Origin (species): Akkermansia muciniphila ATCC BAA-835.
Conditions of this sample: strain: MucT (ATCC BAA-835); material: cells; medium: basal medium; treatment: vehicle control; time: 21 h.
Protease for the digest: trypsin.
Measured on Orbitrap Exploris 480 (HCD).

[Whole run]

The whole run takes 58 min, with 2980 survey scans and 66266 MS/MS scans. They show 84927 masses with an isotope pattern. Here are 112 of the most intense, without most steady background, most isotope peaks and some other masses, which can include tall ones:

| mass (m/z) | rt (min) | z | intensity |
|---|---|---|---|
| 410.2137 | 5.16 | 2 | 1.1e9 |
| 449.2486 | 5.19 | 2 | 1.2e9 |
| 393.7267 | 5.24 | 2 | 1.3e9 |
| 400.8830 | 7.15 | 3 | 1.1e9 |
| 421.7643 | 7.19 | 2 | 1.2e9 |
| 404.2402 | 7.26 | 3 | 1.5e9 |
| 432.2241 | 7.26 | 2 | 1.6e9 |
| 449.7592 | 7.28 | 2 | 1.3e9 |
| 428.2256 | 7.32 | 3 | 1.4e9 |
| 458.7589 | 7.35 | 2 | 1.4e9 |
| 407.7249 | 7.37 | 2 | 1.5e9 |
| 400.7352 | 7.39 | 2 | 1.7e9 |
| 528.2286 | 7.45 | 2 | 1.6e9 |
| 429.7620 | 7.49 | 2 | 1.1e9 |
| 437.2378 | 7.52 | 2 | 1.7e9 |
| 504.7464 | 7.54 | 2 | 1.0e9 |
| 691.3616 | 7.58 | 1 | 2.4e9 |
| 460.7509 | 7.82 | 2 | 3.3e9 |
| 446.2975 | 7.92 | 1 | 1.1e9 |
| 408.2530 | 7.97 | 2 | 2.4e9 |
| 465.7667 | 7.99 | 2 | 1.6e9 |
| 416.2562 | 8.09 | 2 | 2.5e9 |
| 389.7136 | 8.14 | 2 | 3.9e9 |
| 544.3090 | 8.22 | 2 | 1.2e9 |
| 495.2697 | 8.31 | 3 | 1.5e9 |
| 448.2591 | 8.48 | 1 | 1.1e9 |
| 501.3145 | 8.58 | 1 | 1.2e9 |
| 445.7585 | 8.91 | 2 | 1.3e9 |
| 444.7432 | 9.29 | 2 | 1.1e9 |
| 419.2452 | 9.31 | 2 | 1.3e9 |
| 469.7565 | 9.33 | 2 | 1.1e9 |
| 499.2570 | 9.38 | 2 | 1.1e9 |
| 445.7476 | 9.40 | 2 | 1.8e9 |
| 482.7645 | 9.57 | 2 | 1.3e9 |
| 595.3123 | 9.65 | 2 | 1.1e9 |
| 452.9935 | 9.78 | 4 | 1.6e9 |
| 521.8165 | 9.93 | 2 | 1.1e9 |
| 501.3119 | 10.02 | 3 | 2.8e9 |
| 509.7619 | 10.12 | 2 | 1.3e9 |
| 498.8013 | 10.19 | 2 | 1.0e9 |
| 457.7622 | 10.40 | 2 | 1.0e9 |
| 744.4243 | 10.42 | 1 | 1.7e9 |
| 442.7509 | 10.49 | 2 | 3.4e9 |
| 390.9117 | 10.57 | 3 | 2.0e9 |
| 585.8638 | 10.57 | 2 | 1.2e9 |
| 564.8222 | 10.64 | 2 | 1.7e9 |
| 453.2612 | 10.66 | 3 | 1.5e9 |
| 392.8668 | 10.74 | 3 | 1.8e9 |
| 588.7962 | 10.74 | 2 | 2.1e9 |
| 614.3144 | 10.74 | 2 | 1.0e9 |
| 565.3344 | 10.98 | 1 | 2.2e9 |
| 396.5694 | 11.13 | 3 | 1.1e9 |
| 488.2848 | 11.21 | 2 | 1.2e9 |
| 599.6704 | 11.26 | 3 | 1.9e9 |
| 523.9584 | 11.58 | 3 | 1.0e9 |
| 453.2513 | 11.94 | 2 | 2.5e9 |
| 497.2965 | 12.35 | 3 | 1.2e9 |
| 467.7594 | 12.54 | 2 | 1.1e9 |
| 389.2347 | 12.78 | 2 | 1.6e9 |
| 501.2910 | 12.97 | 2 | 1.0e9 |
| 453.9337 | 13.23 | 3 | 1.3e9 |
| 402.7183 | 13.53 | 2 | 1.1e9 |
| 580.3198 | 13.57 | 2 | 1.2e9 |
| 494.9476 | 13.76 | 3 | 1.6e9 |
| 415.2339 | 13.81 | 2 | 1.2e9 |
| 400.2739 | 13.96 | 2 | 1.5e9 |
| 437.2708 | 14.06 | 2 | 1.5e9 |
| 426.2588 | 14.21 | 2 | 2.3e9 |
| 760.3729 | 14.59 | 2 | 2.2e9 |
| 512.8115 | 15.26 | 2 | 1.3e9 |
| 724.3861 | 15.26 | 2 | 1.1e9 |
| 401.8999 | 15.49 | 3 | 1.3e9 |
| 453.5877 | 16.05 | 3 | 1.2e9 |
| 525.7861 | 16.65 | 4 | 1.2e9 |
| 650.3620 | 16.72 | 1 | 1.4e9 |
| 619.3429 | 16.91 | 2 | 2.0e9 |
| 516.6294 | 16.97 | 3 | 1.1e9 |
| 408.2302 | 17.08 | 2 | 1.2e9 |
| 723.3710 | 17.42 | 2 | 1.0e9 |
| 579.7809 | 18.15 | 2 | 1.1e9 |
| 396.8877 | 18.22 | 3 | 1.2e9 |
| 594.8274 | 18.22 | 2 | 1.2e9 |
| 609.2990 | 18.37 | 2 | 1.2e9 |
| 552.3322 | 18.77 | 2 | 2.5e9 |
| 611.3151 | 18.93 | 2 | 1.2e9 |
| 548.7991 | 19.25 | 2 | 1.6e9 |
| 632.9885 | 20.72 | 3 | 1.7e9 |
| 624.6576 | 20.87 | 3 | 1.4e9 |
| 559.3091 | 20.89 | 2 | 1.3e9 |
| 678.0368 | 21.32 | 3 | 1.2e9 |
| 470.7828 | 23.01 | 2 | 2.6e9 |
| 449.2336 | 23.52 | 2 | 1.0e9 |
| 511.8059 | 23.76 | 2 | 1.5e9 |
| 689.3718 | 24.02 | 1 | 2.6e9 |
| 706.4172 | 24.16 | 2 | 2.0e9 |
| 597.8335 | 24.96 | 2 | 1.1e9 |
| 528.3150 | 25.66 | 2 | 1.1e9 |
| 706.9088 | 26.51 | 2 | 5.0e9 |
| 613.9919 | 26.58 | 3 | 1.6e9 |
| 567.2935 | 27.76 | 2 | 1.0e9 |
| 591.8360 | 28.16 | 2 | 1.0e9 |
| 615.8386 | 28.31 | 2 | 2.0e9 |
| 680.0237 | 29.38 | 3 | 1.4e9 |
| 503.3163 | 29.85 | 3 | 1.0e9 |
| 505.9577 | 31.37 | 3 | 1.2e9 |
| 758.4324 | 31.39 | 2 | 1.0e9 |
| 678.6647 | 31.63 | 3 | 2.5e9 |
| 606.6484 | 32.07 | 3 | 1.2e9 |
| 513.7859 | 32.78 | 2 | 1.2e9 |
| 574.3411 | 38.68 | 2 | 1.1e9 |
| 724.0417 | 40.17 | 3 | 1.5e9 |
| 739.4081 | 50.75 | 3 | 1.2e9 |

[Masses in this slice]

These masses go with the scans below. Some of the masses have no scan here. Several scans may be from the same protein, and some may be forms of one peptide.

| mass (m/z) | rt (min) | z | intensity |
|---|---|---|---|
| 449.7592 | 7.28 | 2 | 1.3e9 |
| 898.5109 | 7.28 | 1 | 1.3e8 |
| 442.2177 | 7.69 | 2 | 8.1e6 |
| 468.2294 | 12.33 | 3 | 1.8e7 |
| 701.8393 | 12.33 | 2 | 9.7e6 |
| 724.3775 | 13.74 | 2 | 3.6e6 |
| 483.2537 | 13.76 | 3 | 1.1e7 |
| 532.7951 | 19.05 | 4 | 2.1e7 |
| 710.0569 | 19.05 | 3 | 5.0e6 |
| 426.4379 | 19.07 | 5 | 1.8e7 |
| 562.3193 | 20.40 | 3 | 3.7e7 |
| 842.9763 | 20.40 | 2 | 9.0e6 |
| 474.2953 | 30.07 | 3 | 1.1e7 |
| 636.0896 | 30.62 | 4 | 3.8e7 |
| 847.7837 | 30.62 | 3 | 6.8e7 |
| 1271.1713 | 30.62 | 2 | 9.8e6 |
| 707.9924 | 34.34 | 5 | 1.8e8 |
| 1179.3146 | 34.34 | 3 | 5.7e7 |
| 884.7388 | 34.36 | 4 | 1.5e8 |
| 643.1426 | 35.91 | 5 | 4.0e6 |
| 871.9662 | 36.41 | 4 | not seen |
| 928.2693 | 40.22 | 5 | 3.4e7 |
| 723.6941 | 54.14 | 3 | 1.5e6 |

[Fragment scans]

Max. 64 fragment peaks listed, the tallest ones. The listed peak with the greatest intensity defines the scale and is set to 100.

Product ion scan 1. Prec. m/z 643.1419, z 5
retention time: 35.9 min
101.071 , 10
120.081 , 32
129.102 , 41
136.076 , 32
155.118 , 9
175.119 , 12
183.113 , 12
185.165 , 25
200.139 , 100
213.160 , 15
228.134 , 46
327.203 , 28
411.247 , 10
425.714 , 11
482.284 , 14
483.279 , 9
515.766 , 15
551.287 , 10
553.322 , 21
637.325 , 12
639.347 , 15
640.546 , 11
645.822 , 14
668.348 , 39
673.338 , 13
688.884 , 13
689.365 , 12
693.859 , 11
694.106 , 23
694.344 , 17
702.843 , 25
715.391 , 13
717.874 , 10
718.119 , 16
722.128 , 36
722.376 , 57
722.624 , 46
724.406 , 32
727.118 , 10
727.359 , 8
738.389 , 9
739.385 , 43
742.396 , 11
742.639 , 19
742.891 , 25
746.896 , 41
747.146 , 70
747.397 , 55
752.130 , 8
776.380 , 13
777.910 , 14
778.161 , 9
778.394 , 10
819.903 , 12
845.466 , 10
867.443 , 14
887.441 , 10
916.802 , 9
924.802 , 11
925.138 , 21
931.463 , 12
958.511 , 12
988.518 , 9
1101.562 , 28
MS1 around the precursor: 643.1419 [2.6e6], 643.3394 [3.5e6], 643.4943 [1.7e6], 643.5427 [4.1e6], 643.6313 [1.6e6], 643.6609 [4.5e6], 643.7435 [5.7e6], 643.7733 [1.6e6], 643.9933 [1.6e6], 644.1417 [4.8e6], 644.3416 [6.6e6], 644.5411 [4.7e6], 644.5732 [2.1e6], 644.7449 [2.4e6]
What each peak is: 101.071 is Imm-Q | 120.081 is Imm-F | 175.119 is y1+ | 200.139 is a2+ | 228.134 is b2+ | 327.203 is b3+ | 411.247 is y3+ | 425.714 is y8-NH3++ | 482.284 is y4+ | 553.322 is y5+ | 668.348 is y6+ | 739.385 is y7+ | 867.443 is y8+ | 924.802 is y25+++ | 925.138 is y25+++ isotope
Peptide call: NLVIIDAREDTEKALKTFEGTQADAAHVR [0.90]

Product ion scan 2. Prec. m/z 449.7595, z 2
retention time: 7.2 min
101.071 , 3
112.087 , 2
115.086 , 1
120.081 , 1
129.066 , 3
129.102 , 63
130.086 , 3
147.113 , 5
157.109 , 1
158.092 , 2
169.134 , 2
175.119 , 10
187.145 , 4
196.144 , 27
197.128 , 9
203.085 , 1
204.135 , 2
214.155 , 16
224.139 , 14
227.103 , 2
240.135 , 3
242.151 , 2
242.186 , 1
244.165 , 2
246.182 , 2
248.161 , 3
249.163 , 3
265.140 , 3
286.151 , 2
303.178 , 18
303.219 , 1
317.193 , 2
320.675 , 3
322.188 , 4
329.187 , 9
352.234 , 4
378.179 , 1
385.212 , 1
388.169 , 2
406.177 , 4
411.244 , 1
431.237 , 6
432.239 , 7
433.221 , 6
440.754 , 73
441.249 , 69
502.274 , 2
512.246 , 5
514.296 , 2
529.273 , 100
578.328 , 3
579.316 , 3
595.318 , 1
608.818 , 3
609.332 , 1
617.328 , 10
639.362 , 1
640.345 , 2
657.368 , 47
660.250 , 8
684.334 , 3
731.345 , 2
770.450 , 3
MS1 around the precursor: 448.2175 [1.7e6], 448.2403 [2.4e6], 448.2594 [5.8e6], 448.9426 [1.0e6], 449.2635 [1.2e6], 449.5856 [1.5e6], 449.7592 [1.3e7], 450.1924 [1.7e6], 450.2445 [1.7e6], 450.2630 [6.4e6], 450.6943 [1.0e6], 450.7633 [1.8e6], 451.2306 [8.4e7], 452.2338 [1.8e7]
What each peak is: 101.071 is a1+ | 112.087 is Imm-R-NH3 | 157.109 is y1-H2O+ | 158.092 is y1-NH3+ | 175.119 is y1+ | 214.155 is a2+ | 224.139 is b2-H2O+ | 227.103 is int. PE | 242.151 is b2+ | 242.186 is int. IK | 265.140 is y4++ | 286.151 is y2-NH3+ | 303.178 is y2+ | 320.675 is y5-NH3++ | 329.187 is y5++ | 352.234 is b3-H2O+ | 440.754 is parent-H2O++ | 441.249 is parent-NH3++ | 512.246 is y4-NH3+ | 529.273 is y4+ | 578.328 is b5-H2O+ | 579.316 is b5-NH3+ | 639.362 is y5-H2O+ | 640.345 is y5-NH3+ | 657.368 is y5+ | 770.450 is y6+
Peptide call: QIKPEQR [0.99]

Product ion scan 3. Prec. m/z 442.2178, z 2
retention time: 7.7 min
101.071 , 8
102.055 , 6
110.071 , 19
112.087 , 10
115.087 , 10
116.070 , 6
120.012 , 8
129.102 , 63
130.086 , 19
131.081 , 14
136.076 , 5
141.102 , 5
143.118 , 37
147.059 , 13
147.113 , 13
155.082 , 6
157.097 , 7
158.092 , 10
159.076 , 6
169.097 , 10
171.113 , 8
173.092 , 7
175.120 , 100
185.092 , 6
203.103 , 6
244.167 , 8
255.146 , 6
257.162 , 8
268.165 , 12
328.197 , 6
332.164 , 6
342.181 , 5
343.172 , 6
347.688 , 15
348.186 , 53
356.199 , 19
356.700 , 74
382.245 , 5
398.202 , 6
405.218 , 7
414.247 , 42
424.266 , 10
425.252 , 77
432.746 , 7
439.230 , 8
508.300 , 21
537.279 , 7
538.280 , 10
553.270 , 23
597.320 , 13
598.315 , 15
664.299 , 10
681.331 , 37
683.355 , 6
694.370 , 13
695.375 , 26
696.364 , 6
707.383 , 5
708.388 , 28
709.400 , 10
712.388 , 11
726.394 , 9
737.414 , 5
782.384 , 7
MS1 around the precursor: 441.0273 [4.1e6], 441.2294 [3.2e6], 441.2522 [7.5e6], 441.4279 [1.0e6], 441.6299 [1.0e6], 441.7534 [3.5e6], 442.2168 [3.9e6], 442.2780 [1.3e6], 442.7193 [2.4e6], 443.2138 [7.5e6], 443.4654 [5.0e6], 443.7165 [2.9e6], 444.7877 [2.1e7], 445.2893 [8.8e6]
What each peak is: 101.071 is Imm-Q | 112.087 is Imm-R-NH3 | 136.076 is Imm-Y | 158.092 is y1-NH3+ | 175.120 is y1+ | 185.092 is b2-H2O+ | 203.103 is b2+ | 332.164 is y5-H2O++ | 439.230 is y3+ | 553.270 is y4+ | 664.299 is y5-NH3+ | 681.331 is y5+ | 782.384 is y6+
Peptide call: TTQNYTR [0.99]

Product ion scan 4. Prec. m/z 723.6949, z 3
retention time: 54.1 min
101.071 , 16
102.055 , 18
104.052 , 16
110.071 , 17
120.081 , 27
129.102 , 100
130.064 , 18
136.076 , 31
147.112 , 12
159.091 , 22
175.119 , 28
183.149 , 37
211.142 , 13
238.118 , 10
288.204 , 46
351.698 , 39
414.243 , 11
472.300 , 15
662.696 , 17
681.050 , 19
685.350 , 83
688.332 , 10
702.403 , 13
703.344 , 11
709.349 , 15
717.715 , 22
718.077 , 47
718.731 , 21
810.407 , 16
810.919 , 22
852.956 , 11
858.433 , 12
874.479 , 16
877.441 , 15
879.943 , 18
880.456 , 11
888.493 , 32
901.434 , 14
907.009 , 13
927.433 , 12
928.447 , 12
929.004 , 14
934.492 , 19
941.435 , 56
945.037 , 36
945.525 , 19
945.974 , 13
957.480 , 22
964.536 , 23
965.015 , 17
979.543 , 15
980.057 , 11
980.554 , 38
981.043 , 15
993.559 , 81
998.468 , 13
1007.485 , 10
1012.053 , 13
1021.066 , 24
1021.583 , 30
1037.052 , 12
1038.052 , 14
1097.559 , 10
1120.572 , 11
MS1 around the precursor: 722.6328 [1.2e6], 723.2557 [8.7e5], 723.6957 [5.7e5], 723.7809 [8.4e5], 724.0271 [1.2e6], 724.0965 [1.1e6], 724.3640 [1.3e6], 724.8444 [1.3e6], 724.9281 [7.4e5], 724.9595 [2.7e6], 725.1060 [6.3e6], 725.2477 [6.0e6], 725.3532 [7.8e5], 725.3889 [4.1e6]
What each peak is: 102.055 is Imm-E | 104.052 is Imm-M | 120.081 is Imm-F | 159.091 is Imm-W | 175.119 is y1+ | 288.204 is y2+ | 351.698 is y5++ | 685.350 is y5-NH3+ | 702.403 is y5+ | 703.344 is y11++ | 810.407 is y13++ | 879.943 is y14-NH3++ | 901.434 is y7-NH3+ | 934.492 is b8+ | 941.435 is b15++ | 1120.572 is b9+
Peptide call: DFMRTLIGWMTDREELR [0.90]

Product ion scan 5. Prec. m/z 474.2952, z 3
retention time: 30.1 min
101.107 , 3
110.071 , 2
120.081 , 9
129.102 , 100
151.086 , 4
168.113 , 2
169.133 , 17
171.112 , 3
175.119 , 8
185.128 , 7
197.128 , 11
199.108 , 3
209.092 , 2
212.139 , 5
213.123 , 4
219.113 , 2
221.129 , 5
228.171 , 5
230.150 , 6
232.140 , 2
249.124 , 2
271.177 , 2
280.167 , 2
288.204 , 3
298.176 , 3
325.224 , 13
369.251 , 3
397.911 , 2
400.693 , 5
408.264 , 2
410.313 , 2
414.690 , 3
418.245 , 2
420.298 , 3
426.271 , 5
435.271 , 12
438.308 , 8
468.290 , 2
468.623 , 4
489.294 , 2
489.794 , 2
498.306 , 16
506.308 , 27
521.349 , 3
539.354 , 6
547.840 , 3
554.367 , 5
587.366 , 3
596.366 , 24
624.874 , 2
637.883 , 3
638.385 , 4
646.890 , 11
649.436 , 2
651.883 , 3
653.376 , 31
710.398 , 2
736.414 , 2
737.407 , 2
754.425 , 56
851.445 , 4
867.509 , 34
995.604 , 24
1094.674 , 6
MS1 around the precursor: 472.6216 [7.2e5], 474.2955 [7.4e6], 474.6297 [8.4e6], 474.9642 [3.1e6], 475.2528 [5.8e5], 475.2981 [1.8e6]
What each peak is: 101.107 is a1+ | 120.081 is Imm-F | 169.133 is int. PV-CO | 171.112 is int. TP-CO | 175.119 is y1+ | 197.128 is int. PV | 199.108 is int. TP | 212.139 is b2-H2O+ | 213.123 is b2-NH3+ | 219.113 is int. FA | 221.129 is int. TF-CO | 228.171 is int. VK | 230.150 is b2+ | 249.124 is int. TF | 271.177 is y2-NH3+ | 280.167 is int. TPV-H2O | 288.204 is y2+ | 298.176 is int. TPV | 325.224 is b6-H2O++ | 397.911 is y10+++ | 408.264 is b4-H2O+ | 418.245 is y3-NH3+ | 426.271 is b4+ | 435.271 is y3+ | 438.308 is int. PVKI | 468.290 is parent-H2O+++ | 468.623 is parent-NH3+++ | 489.794 is y8-NH3++ | 498.306 is y8++ | 506.308 is y4+ | 539.354 is int. PVKIT | 547.840 is y9++ | 554.367 is b5+ | 587.366 is y10-H2O++ | 596.366 is y10++ | 637.883 is y11-H2O++ | 638.385 is y11-H2O++ isotope | 646.890 is y11++ | 649.436 is b6-H2O+ | 653.376 is y5+ | 736.414 is y6-H2O+ | 754.425 is y6+ | 867.509 is y7+ | 995.604 is y8+ | 1094.674 is y9+
Peptide call: KTPVKITFAFLR [0.99]

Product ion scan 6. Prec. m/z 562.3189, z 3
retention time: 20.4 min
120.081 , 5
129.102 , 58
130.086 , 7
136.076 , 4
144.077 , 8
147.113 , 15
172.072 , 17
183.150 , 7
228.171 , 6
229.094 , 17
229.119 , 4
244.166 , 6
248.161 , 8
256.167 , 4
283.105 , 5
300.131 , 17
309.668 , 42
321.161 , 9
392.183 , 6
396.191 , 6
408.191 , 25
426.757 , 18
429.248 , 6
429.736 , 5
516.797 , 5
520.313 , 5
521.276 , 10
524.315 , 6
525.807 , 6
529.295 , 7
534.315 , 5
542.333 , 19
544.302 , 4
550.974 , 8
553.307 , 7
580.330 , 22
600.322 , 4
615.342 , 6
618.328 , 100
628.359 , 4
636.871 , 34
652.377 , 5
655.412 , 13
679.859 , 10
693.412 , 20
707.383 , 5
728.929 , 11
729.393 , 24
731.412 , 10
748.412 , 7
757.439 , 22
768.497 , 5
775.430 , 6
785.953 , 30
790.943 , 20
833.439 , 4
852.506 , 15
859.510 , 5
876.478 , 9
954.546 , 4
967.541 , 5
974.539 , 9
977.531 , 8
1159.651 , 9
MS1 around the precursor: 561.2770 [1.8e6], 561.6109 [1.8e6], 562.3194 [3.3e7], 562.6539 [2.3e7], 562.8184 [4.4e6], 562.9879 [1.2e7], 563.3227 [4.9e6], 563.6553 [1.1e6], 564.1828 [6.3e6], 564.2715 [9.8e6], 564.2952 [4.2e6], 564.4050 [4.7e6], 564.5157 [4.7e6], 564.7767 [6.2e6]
What each peak is: 129.102 is y1-H2O+ | 130.086 is y1-NH3+ | 136.076 is Imm-Y | 147.113 is y1+ | 228.171 is b2+ | 426.757 is y7++ | 529.295 is y13+++ | 615.342 is y10++ | 679.859 is y11++ | 729.393 is y12++ | 833.439 is b7+ | 852.506 is y7+ | 967.541 is y8+
Peptide call: VKVEYVDPLRQPNK [0.90]

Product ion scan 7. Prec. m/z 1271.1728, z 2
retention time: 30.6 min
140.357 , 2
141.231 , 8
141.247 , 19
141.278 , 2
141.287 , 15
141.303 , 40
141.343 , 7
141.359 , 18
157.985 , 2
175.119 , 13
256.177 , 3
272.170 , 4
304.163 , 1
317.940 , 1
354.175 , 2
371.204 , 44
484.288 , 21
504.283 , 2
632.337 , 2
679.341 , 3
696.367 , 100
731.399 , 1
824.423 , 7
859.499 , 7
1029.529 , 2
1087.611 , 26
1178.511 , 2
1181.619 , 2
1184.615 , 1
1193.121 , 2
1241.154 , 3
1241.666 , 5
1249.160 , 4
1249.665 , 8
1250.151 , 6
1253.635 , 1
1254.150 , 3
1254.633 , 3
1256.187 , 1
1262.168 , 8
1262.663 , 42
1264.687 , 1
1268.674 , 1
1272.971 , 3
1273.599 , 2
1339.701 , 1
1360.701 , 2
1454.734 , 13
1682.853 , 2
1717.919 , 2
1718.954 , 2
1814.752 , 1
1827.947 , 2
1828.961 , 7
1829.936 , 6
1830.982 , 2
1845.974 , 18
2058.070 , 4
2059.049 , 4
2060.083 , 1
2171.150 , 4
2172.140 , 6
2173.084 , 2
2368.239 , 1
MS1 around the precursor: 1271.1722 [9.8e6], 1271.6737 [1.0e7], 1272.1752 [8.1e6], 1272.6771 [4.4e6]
What each peak is: 175.119 is y1+ | 256.177 is b2+ | 304.163 is y2+ | 354.175 is b3-NH3+ | 371.204 is b3+ | 484.288 is b4+ | 504.283 is y4+ | 632.337 is y5+ | 679.341 is b6-NH3+ | 696.367 is b6+ | 731.399 is y6+ | 824.423 is b7+ | 859.499 is y7+ | 1029.529 is y18++ | 1087.611 is y9+ | 1181.619 is b10+ | 1184.615 is y10-H2O+ | 1193.121 is y21++ | 1262.168 is parent-H2O++ | 1262.663 is parent-NH3++ | 1268.674 is b11+ | 1339.701 is b12+ | 1360.701 is y12+ | 1454.734 is b13+ | 1682.853 is b15+ | 1717.919 is y15+ | 1827.947 is y16-H2O+ | 1828.961 is y16-NH3+ | 1845.974 is y16+ | 2058.070 is y18+ | 2171.150 is y19+ | 2172.140 is y19+ isotope | 2368.239 is y21-NH3+
Peptide call: RVDIPDQPFISADVEKVQTVER [0.99]

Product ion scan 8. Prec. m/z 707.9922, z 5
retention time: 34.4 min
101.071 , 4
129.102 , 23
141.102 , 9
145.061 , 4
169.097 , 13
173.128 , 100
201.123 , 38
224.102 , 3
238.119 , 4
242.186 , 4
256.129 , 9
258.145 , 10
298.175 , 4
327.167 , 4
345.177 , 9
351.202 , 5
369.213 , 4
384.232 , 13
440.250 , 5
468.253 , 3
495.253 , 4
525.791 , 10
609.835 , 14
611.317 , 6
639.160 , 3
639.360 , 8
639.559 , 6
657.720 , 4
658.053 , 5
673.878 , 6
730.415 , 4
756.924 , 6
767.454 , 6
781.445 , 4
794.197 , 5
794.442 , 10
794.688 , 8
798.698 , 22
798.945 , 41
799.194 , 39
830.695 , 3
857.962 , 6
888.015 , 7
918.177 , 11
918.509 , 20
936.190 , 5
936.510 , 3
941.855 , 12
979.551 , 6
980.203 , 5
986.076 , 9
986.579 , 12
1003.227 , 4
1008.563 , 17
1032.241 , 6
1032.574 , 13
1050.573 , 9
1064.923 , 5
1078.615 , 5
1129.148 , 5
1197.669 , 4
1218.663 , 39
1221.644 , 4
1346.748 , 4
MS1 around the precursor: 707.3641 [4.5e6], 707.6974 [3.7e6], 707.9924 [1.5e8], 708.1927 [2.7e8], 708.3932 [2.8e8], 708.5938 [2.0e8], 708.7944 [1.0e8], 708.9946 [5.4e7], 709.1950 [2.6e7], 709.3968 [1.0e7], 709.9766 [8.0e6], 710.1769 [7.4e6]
What each peak is: 101.071 is Imm-Q | 141.102 is int. PA-CO | 145.061 is int. GS | 169.097 is int. PA | 173.128 is a2+ | 201.123 is b2+ | 238.119 is int. SPA-H2O | 242.186 is int. LK | 256.129 is int. SPA | 258.145 is b3+ | 298.175 is int. PVT | 327.167 is b4-H2O+ | 345.177 is b4+ | 369.213 is int. PASL | 384.232 is y6++ | 440.250 is int. PASLA | 495.253 is b6-H2O+ | 525.791 is y9++ | 609.835 is y11++ | 657.720 is y18+++ | 658.053 is y18+++ isotope | 673.878 is y12++ | 767.454 is y6+ | 888.015 is y16++ | 918.177 is y26+++ | 918.509 is y26+++ isotope | 941.855 is y27+++ | 979.551 is y28+++ | 986.076 is y18++ | 986.579 is y18++ isotope | 1008.563 is y29+++ | 1032.241 is y30+++ | 1032.574 is y30+++ isotope | 1050.573 is y9+ | 1078.615 is y20++ | 1129.148 is y21++ | 1197.669 is y22++ | 1218.663 is y11+ | 1346.748 is y12+
Peptide call: TVGSPASLAGTSLHTGQPVTLTLKPAPADFGIKFR [0.99]

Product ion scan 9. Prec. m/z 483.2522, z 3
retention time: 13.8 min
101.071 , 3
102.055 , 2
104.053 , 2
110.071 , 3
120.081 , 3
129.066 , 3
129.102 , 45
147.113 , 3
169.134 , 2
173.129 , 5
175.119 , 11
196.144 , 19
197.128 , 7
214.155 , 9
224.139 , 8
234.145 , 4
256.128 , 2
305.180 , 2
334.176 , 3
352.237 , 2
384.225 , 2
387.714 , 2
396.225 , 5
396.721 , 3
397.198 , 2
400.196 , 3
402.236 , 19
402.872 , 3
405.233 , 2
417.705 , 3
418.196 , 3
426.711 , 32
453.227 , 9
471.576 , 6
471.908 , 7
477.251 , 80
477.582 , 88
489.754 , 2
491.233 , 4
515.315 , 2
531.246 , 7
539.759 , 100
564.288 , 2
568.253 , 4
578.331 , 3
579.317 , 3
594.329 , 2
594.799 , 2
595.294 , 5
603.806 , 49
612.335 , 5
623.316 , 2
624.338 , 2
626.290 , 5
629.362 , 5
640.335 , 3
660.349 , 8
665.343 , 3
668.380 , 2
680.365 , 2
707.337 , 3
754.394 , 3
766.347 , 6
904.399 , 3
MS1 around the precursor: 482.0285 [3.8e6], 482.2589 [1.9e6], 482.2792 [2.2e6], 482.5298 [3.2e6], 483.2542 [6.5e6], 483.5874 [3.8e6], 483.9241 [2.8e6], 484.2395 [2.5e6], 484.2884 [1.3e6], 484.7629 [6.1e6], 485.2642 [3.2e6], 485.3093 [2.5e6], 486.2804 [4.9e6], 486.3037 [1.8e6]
Relative to scan 2, this peptide measures about 549.23 Da heavier. Shared peaks include that scan's y1+. Moved by the same mass, divided by the ion's charge: that scan's y4++ to 539.759 (y8++ here), y5++ to 603.806 (y9++ here).
What each peak is: 101.071 is a1+ | 102.055 is Imm-E | 104.053 is Imm-M | 120.081 is Imm-F | 175.119 is y1+ | 214.155 is a2+ | 224.139 is b2-H2O+ | 352.237 is b3-H2O+ | 400.196 is int. QRD | 402.872 is y9+++ | 417.705 is y6-H2O++ | 418.196 is y6-NH3++ | 426.711 is y6++ | 453.227 is y3+ | 477.251 is parent-H2O+++ | 477.582 is parent-NH3+++ | 489.754 is b8-NH3++ | 491.233 is y7++ | 531.246 is y8-NH3++ | 539.759 is y8++ | 568.253 is y4+ | 578.331 is b5-H2O+ | 579.317 is b5-NH3+ | 594.799 is y9-H2O++ | 595.294 is y9-NH3++ | 603.806 is y9++ | 626.290 is int. PEQRD | 660.349 is y10++
Peptide call: QIKPEQRDFMR [0.90]

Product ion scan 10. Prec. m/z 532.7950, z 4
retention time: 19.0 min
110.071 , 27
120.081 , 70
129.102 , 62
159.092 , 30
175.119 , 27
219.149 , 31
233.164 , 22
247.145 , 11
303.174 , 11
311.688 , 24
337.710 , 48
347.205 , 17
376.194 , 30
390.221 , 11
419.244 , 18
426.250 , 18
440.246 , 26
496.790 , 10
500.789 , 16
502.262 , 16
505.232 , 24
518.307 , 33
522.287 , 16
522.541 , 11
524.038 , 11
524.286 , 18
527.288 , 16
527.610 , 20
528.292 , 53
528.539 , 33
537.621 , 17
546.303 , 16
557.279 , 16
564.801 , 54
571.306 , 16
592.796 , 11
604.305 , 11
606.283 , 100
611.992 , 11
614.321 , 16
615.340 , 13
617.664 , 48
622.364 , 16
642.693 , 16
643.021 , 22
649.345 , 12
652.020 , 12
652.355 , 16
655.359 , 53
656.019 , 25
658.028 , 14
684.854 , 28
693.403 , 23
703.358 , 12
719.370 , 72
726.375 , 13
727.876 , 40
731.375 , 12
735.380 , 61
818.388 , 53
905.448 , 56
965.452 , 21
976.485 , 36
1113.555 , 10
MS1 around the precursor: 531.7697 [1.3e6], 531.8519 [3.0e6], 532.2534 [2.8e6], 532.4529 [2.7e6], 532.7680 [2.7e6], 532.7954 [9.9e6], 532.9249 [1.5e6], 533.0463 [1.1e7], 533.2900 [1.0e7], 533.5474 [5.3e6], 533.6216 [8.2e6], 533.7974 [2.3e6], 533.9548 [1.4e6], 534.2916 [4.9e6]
What each peak is: 120.081 is Imm-F | 175.119 is y1+ | 233.164 is a2+ | 337.710 is y5++ | 419.244 is y3+ | 500.789 is b8++ | 518.307 is y4+ | 528.292 is y13+++ | 528.539 is parent-NH3++++ | 537.621 is b13+++ | 546.303 is b4+ | 564.801 is y9++ | 571.306 is y14+++ | 614.321 is b15+++ | 652.020 is b16+++ | 652.355 is b16+++ isotope | 719.370 is b12-NH3++ | 727.876 is b12++
Peptide call: FLREQGLRPQNDRVMLR [0.99]
Likely co-fragmented peptide: KTAIAHAWLTEGSGR, 3+, precursor 533.28. Ions: 376.194 is y4+ | 606.283 is y6+ | 622.364 is b6+ | 693.403 is b7+ | 905.448 is y8+ | 976.485 is y9+

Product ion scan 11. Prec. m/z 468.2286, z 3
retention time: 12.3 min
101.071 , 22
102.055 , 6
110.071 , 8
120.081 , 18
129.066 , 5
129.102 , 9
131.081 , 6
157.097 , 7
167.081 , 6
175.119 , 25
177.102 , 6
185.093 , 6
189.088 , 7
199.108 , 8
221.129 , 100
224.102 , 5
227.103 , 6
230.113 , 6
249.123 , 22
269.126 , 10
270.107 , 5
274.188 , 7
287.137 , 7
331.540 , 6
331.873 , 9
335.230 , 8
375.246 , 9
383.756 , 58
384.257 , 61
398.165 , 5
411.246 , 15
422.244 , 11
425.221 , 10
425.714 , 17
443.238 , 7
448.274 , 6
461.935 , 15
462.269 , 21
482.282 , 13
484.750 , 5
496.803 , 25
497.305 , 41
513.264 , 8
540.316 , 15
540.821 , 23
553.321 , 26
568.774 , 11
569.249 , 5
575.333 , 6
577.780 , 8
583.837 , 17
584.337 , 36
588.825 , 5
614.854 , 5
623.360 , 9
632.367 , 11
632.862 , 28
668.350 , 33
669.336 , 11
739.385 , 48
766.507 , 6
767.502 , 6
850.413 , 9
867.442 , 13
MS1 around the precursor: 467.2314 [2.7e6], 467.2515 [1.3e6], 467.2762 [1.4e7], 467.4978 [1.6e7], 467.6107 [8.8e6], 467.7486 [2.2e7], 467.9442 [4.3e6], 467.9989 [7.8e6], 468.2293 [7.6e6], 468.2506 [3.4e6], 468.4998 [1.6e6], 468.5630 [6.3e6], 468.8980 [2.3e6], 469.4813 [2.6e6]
Against scan 1, the neutral mass is about 1809.01 Da lighter. Shared peaks include that scan's y1+, y3+, y4+, y5+, y6+, y7+ and y8+.
What each peak is: 101.071 is Imm-Q | 102.055 is Imm-E | 110.071 is Imm-H | 120.081 is Imm-F | 175.119 is y1+ | 221.129 is a2+ | 230.113 is int. TQ | 249.123 is b2+ | 269.126 is int. GTQ-H2O | 274.188 is y2+ | 287.137 is int. GTQ | 411.246 is y3+ | 425.221 is y8-H2O++ | 425.714 is y8-NH3++ | 482.282 is y4+ | 484.750 is y9++ | 513.264 is y10++ | 553.321 is y5+ | 568.774 is y11-H2O++ | 577.780 is y11++ | 668.350 is y6+ | 739.385 is y7+ | 850.413 is y8-NH3+ | 867.442 is y8+
Peptide call: TFEGTQADAAHVR [0.99]

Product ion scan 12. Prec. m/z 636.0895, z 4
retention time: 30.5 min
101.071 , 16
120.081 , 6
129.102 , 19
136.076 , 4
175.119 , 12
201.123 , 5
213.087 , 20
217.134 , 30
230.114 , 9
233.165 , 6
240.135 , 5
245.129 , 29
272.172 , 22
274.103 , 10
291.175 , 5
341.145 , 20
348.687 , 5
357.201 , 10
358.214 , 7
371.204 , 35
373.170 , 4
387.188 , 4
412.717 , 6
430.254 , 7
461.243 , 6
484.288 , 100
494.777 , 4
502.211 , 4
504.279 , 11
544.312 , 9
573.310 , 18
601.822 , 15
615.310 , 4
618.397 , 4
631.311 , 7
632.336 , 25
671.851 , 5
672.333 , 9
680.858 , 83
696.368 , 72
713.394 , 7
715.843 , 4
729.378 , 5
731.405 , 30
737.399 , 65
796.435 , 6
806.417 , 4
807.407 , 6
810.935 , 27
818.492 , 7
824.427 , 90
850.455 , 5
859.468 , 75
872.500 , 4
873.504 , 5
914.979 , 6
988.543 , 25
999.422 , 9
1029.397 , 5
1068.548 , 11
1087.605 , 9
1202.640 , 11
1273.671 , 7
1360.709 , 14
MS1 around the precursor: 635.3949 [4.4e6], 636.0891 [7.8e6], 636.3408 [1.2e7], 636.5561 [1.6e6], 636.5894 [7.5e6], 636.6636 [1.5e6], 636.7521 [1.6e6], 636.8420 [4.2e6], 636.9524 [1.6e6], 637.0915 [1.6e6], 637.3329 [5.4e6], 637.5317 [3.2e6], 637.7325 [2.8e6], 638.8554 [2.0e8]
Same neutral mass as scan 7, in a different charge state and at about the same time. Recurring here: scan 7's b6+, b7+, y1+, y4+, y5+, y6+, y9+ and y12+.
What each peak is: 101.071 is Imm-Q | 120.081 is b2-NH3++ | 175.119 is y1+ | 201.123 is int. IS | 213.087 is int. PD | 217.134 is int. PF-CO | 230.114 is int. QT | 245.129 is int. PF | 274.103 is int. SAD | 291.175 is b5++ | 341.145 is int. PDQ | 348.687 is b6++ | 357.201 is y6-H2O++ | 358.214 is int. PFI | 371.204 is b3+ | 373.170 is int. SADV | 387.188 is int. ISAD | 412.717 is b7++ | 430.254 is y7++ | 461.243 is b8++ | 484.288 is b4+ | 494.777 is y8++ | 504.279 is y4+ | 544.312 is y9++ | 573.310 is y15+++ | 601.822 is y10++ | 615.310 is y5-NH3+ | 631.311 is int. PFISAD | 632.336 is y5+ | 671.851 is y12-H2O++ | 680.858 is y12++ | 696.368 is b6+ | 713.394 is y6-H2O+ | 731.405 is y6+ | 737.399 is y13++ | 796.435 is a7+ | 806.417 is b7-H2O+ | 807.407 is b7-NH3+ | 810.935 is y14++ | 824.427 is b7+ | 850.455 is y15-H2O++ | 859.468 is y15++ | 914.979 is y16-NH3++ | 988.543 is y8+ | 1068.548 is b9+ | 1087.605 is y9+ | 1202.640 is y10+ | 1273.671 is y11+ | 1360.709 is y12+
Peptide call: RVDIPDQPFISADVEKVQTVER [0.99]

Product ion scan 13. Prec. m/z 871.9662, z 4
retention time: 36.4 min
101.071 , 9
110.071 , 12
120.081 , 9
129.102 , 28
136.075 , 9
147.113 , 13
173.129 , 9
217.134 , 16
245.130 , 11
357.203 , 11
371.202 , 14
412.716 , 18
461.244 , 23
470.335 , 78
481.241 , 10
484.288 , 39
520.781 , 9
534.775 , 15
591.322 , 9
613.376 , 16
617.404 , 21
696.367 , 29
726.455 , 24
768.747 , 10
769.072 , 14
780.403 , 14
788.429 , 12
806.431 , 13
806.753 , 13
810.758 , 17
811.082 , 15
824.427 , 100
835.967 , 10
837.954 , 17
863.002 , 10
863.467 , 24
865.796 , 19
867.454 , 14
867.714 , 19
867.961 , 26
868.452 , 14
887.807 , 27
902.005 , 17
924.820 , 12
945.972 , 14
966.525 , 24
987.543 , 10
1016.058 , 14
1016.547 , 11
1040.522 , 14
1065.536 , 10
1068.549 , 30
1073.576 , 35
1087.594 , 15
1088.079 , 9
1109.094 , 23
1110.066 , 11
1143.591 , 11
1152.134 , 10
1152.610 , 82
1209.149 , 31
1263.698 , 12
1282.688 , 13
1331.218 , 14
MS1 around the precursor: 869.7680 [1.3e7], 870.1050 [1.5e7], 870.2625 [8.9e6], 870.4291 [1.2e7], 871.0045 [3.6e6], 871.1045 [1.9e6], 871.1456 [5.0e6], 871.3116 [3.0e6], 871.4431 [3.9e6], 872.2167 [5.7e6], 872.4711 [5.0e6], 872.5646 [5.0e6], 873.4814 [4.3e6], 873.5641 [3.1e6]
Compared with scan 7, the neutral mass is about 943.50 Da heavier. Recurring here: that scan's b3+, b4+, b6+ and b7+.
What each peak is: 101.071 is Imm-Q | 120.081 is b2-NH3++ | 129.102 is y1-H2O+ | 147.113 is y1+ | 217.134 is int. PF-CO | 245.130 is int. PF | 371.202 is b3+ | 412.716 is b7++ | 461.244 is b8++ | 484.288 is b4+ | 534.775 is b9++ | 591.322 is b10++ | 696.367 is b6+ | 768.747 is y22+++ | 788.429 is y15++ | 806.431 is y23+++ | 824.427 is b7+ | 837.954 is y16++ | 867.454 is parent-H2O++++ | 867.714 is parent-NH3++++ | 867.961 is parent-NH3++++ isotope | 887.807 is y25+++ | 902.005 is y17++ | 966.525 is y18++ | 1016.058 is y19++ | 1068.549 is b9+ | 1073.576 is y20++ | 1109.094 is y21++ | 1143.591 is y22-H2O++ | 1152.610 is y22++ | 1209.149 is y23++ | 1282.688 is y24++ | 1331.218 is y25++
Peptide call: RVDIPDQPFISADVEKVQTVERATSLAEGSVK [0.90]

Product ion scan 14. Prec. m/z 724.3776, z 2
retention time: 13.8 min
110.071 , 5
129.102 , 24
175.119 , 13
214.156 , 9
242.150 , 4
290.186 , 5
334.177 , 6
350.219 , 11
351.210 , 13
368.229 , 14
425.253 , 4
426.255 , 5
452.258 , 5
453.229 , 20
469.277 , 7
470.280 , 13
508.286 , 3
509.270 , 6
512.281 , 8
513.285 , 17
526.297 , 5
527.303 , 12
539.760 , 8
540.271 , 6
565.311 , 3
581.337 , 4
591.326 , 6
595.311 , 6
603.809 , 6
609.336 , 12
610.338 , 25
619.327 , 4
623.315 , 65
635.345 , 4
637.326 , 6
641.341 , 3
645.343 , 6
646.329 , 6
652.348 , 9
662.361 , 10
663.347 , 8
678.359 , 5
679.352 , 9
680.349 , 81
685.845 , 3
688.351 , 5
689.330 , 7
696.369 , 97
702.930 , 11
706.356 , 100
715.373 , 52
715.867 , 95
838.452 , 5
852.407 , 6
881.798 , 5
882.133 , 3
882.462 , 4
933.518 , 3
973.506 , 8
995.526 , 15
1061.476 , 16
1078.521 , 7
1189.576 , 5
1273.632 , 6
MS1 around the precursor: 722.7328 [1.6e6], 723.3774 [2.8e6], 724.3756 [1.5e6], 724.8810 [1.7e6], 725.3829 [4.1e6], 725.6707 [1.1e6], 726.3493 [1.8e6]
The same neutral mass as scan 9, in a different charge state and at about the same time. Shared peaks include that scan's y1+, y3+, y8++ and y9++.
What each peak is: 175.119 is y1+ | 214.156 is a2+ | 242.150 is b2+ | 453.229 is y3+ | 539.760 is y8++ | 603.809 is y9++ | 637.326 is b10++ | 706.356 is y5-H2O+ | 715.373 is parent-H2O++ | 715.867 is parent-NH3++ | 852.407 is y6+ | 995.526 is b8+ | 1061.476 is y8-NH3+ | 1078.521 is y8+ | 1189.576 is y9-NH3+ | 1273.632 is b10+
Peptide call: QIKPEQRDFMR [0.98]

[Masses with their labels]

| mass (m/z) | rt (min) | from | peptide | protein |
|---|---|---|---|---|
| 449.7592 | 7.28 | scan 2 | QIKPEQR | DUF7088 domain-containing protein (B2UL63) |
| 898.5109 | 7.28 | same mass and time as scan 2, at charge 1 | QIKPEQR | DUF7088 domain-containing protein (B2UL63) |
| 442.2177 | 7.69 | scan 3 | TTQNYTR | DUF7088 domain-containing protein (B2UL63) |
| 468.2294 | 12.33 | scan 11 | TFEGTQADAAHVR | DUF7088 domain-containing protein (B2UL63) |
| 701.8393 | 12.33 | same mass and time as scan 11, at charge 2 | TFEGTQADAAHVR | DUF7088 domain-containing protein (B2UL63) |
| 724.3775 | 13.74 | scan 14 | QIKPEQRDFMR | DUF7088 domain-containing protein (B2UL63) |
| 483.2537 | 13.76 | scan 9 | QIKPEQRDFMR | DUF7088 domain-containing protein (B2UL63) |
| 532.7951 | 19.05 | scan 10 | FLREQGLRPQNDRVMLR | DUF7088 domain-containing protein (B2UL63) |
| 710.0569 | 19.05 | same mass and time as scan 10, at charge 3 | FLREQGLRPQNDRVMLR | DUF7088 domain-containing protein (B2UL63) |
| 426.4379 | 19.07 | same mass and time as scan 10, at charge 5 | FLREQGLRPQNDRVMLR | DUF7088 domain-containing protein (B2UL63) |
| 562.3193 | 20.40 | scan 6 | VKVEYVDPLRQPNK | DUF7088 domain-containing protein (B2UL63) |
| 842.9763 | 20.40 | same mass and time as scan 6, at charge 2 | VKVEYVDPLRQPNK | DUF7088 domain-containing protein (B2UL63) |
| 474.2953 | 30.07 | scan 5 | KTPVKITFAFLR | DUF7088 domain-containing protein (B2UL63) |
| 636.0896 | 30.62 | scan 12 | RVDIPDQPFISADVEKVQTVER | lpxC |
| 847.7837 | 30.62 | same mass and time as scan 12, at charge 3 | RVDIPDQPFISADVEKVQTVER | lpxC |
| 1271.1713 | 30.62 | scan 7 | RVDIPDQPFISADVEKVQTVER | lpxC |
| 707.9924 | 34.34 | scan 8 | TVGSPASLAGTSLHTGQPVTLTLKPAPADFGIKFR | lpxC |
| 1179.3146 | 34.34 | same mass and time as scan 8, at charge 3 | TVGSPASLAGTSLHTGQPVTLTLKPAPADFGIKFR | lpxC |
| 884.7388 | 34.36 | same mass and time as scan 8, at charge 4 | TVGSPASLAGTSLHTGQPVTLTLKPAPADFGIKFR | lpxC |
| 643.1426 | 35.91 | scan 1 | NLVIIDAREDTEKALKTFEGTQADAAHVR | DUF7088 domain-containing protein (B2UL63) |
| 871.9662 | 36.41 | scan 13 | RVDIPDQPFISADVEKVQTVERATSLAEGSVK | lpxC |
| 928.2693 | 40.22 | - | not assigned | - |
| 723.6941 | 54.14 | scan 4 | DFMRTLIGWMTDREELR | DUF7088 domain-containing protein (B2UL63) |

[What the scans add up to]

- Scans 1, 2, 3, 4, 5, 6, 9, 10, 11 and 14: 9 peptides of DUF7088 domain-containing protein (Amuc_0005, B2UL63). These scans cover residues 80-98, 114-127, 142-170, 314-330 and 453-476 of its 523 residues.
- Scans 7, 8, 12 and 13: 3 peptides of Multifunctional fusion protein (lpxC, B2UNL5). These scans cover residues 8-74 of its 438 residues.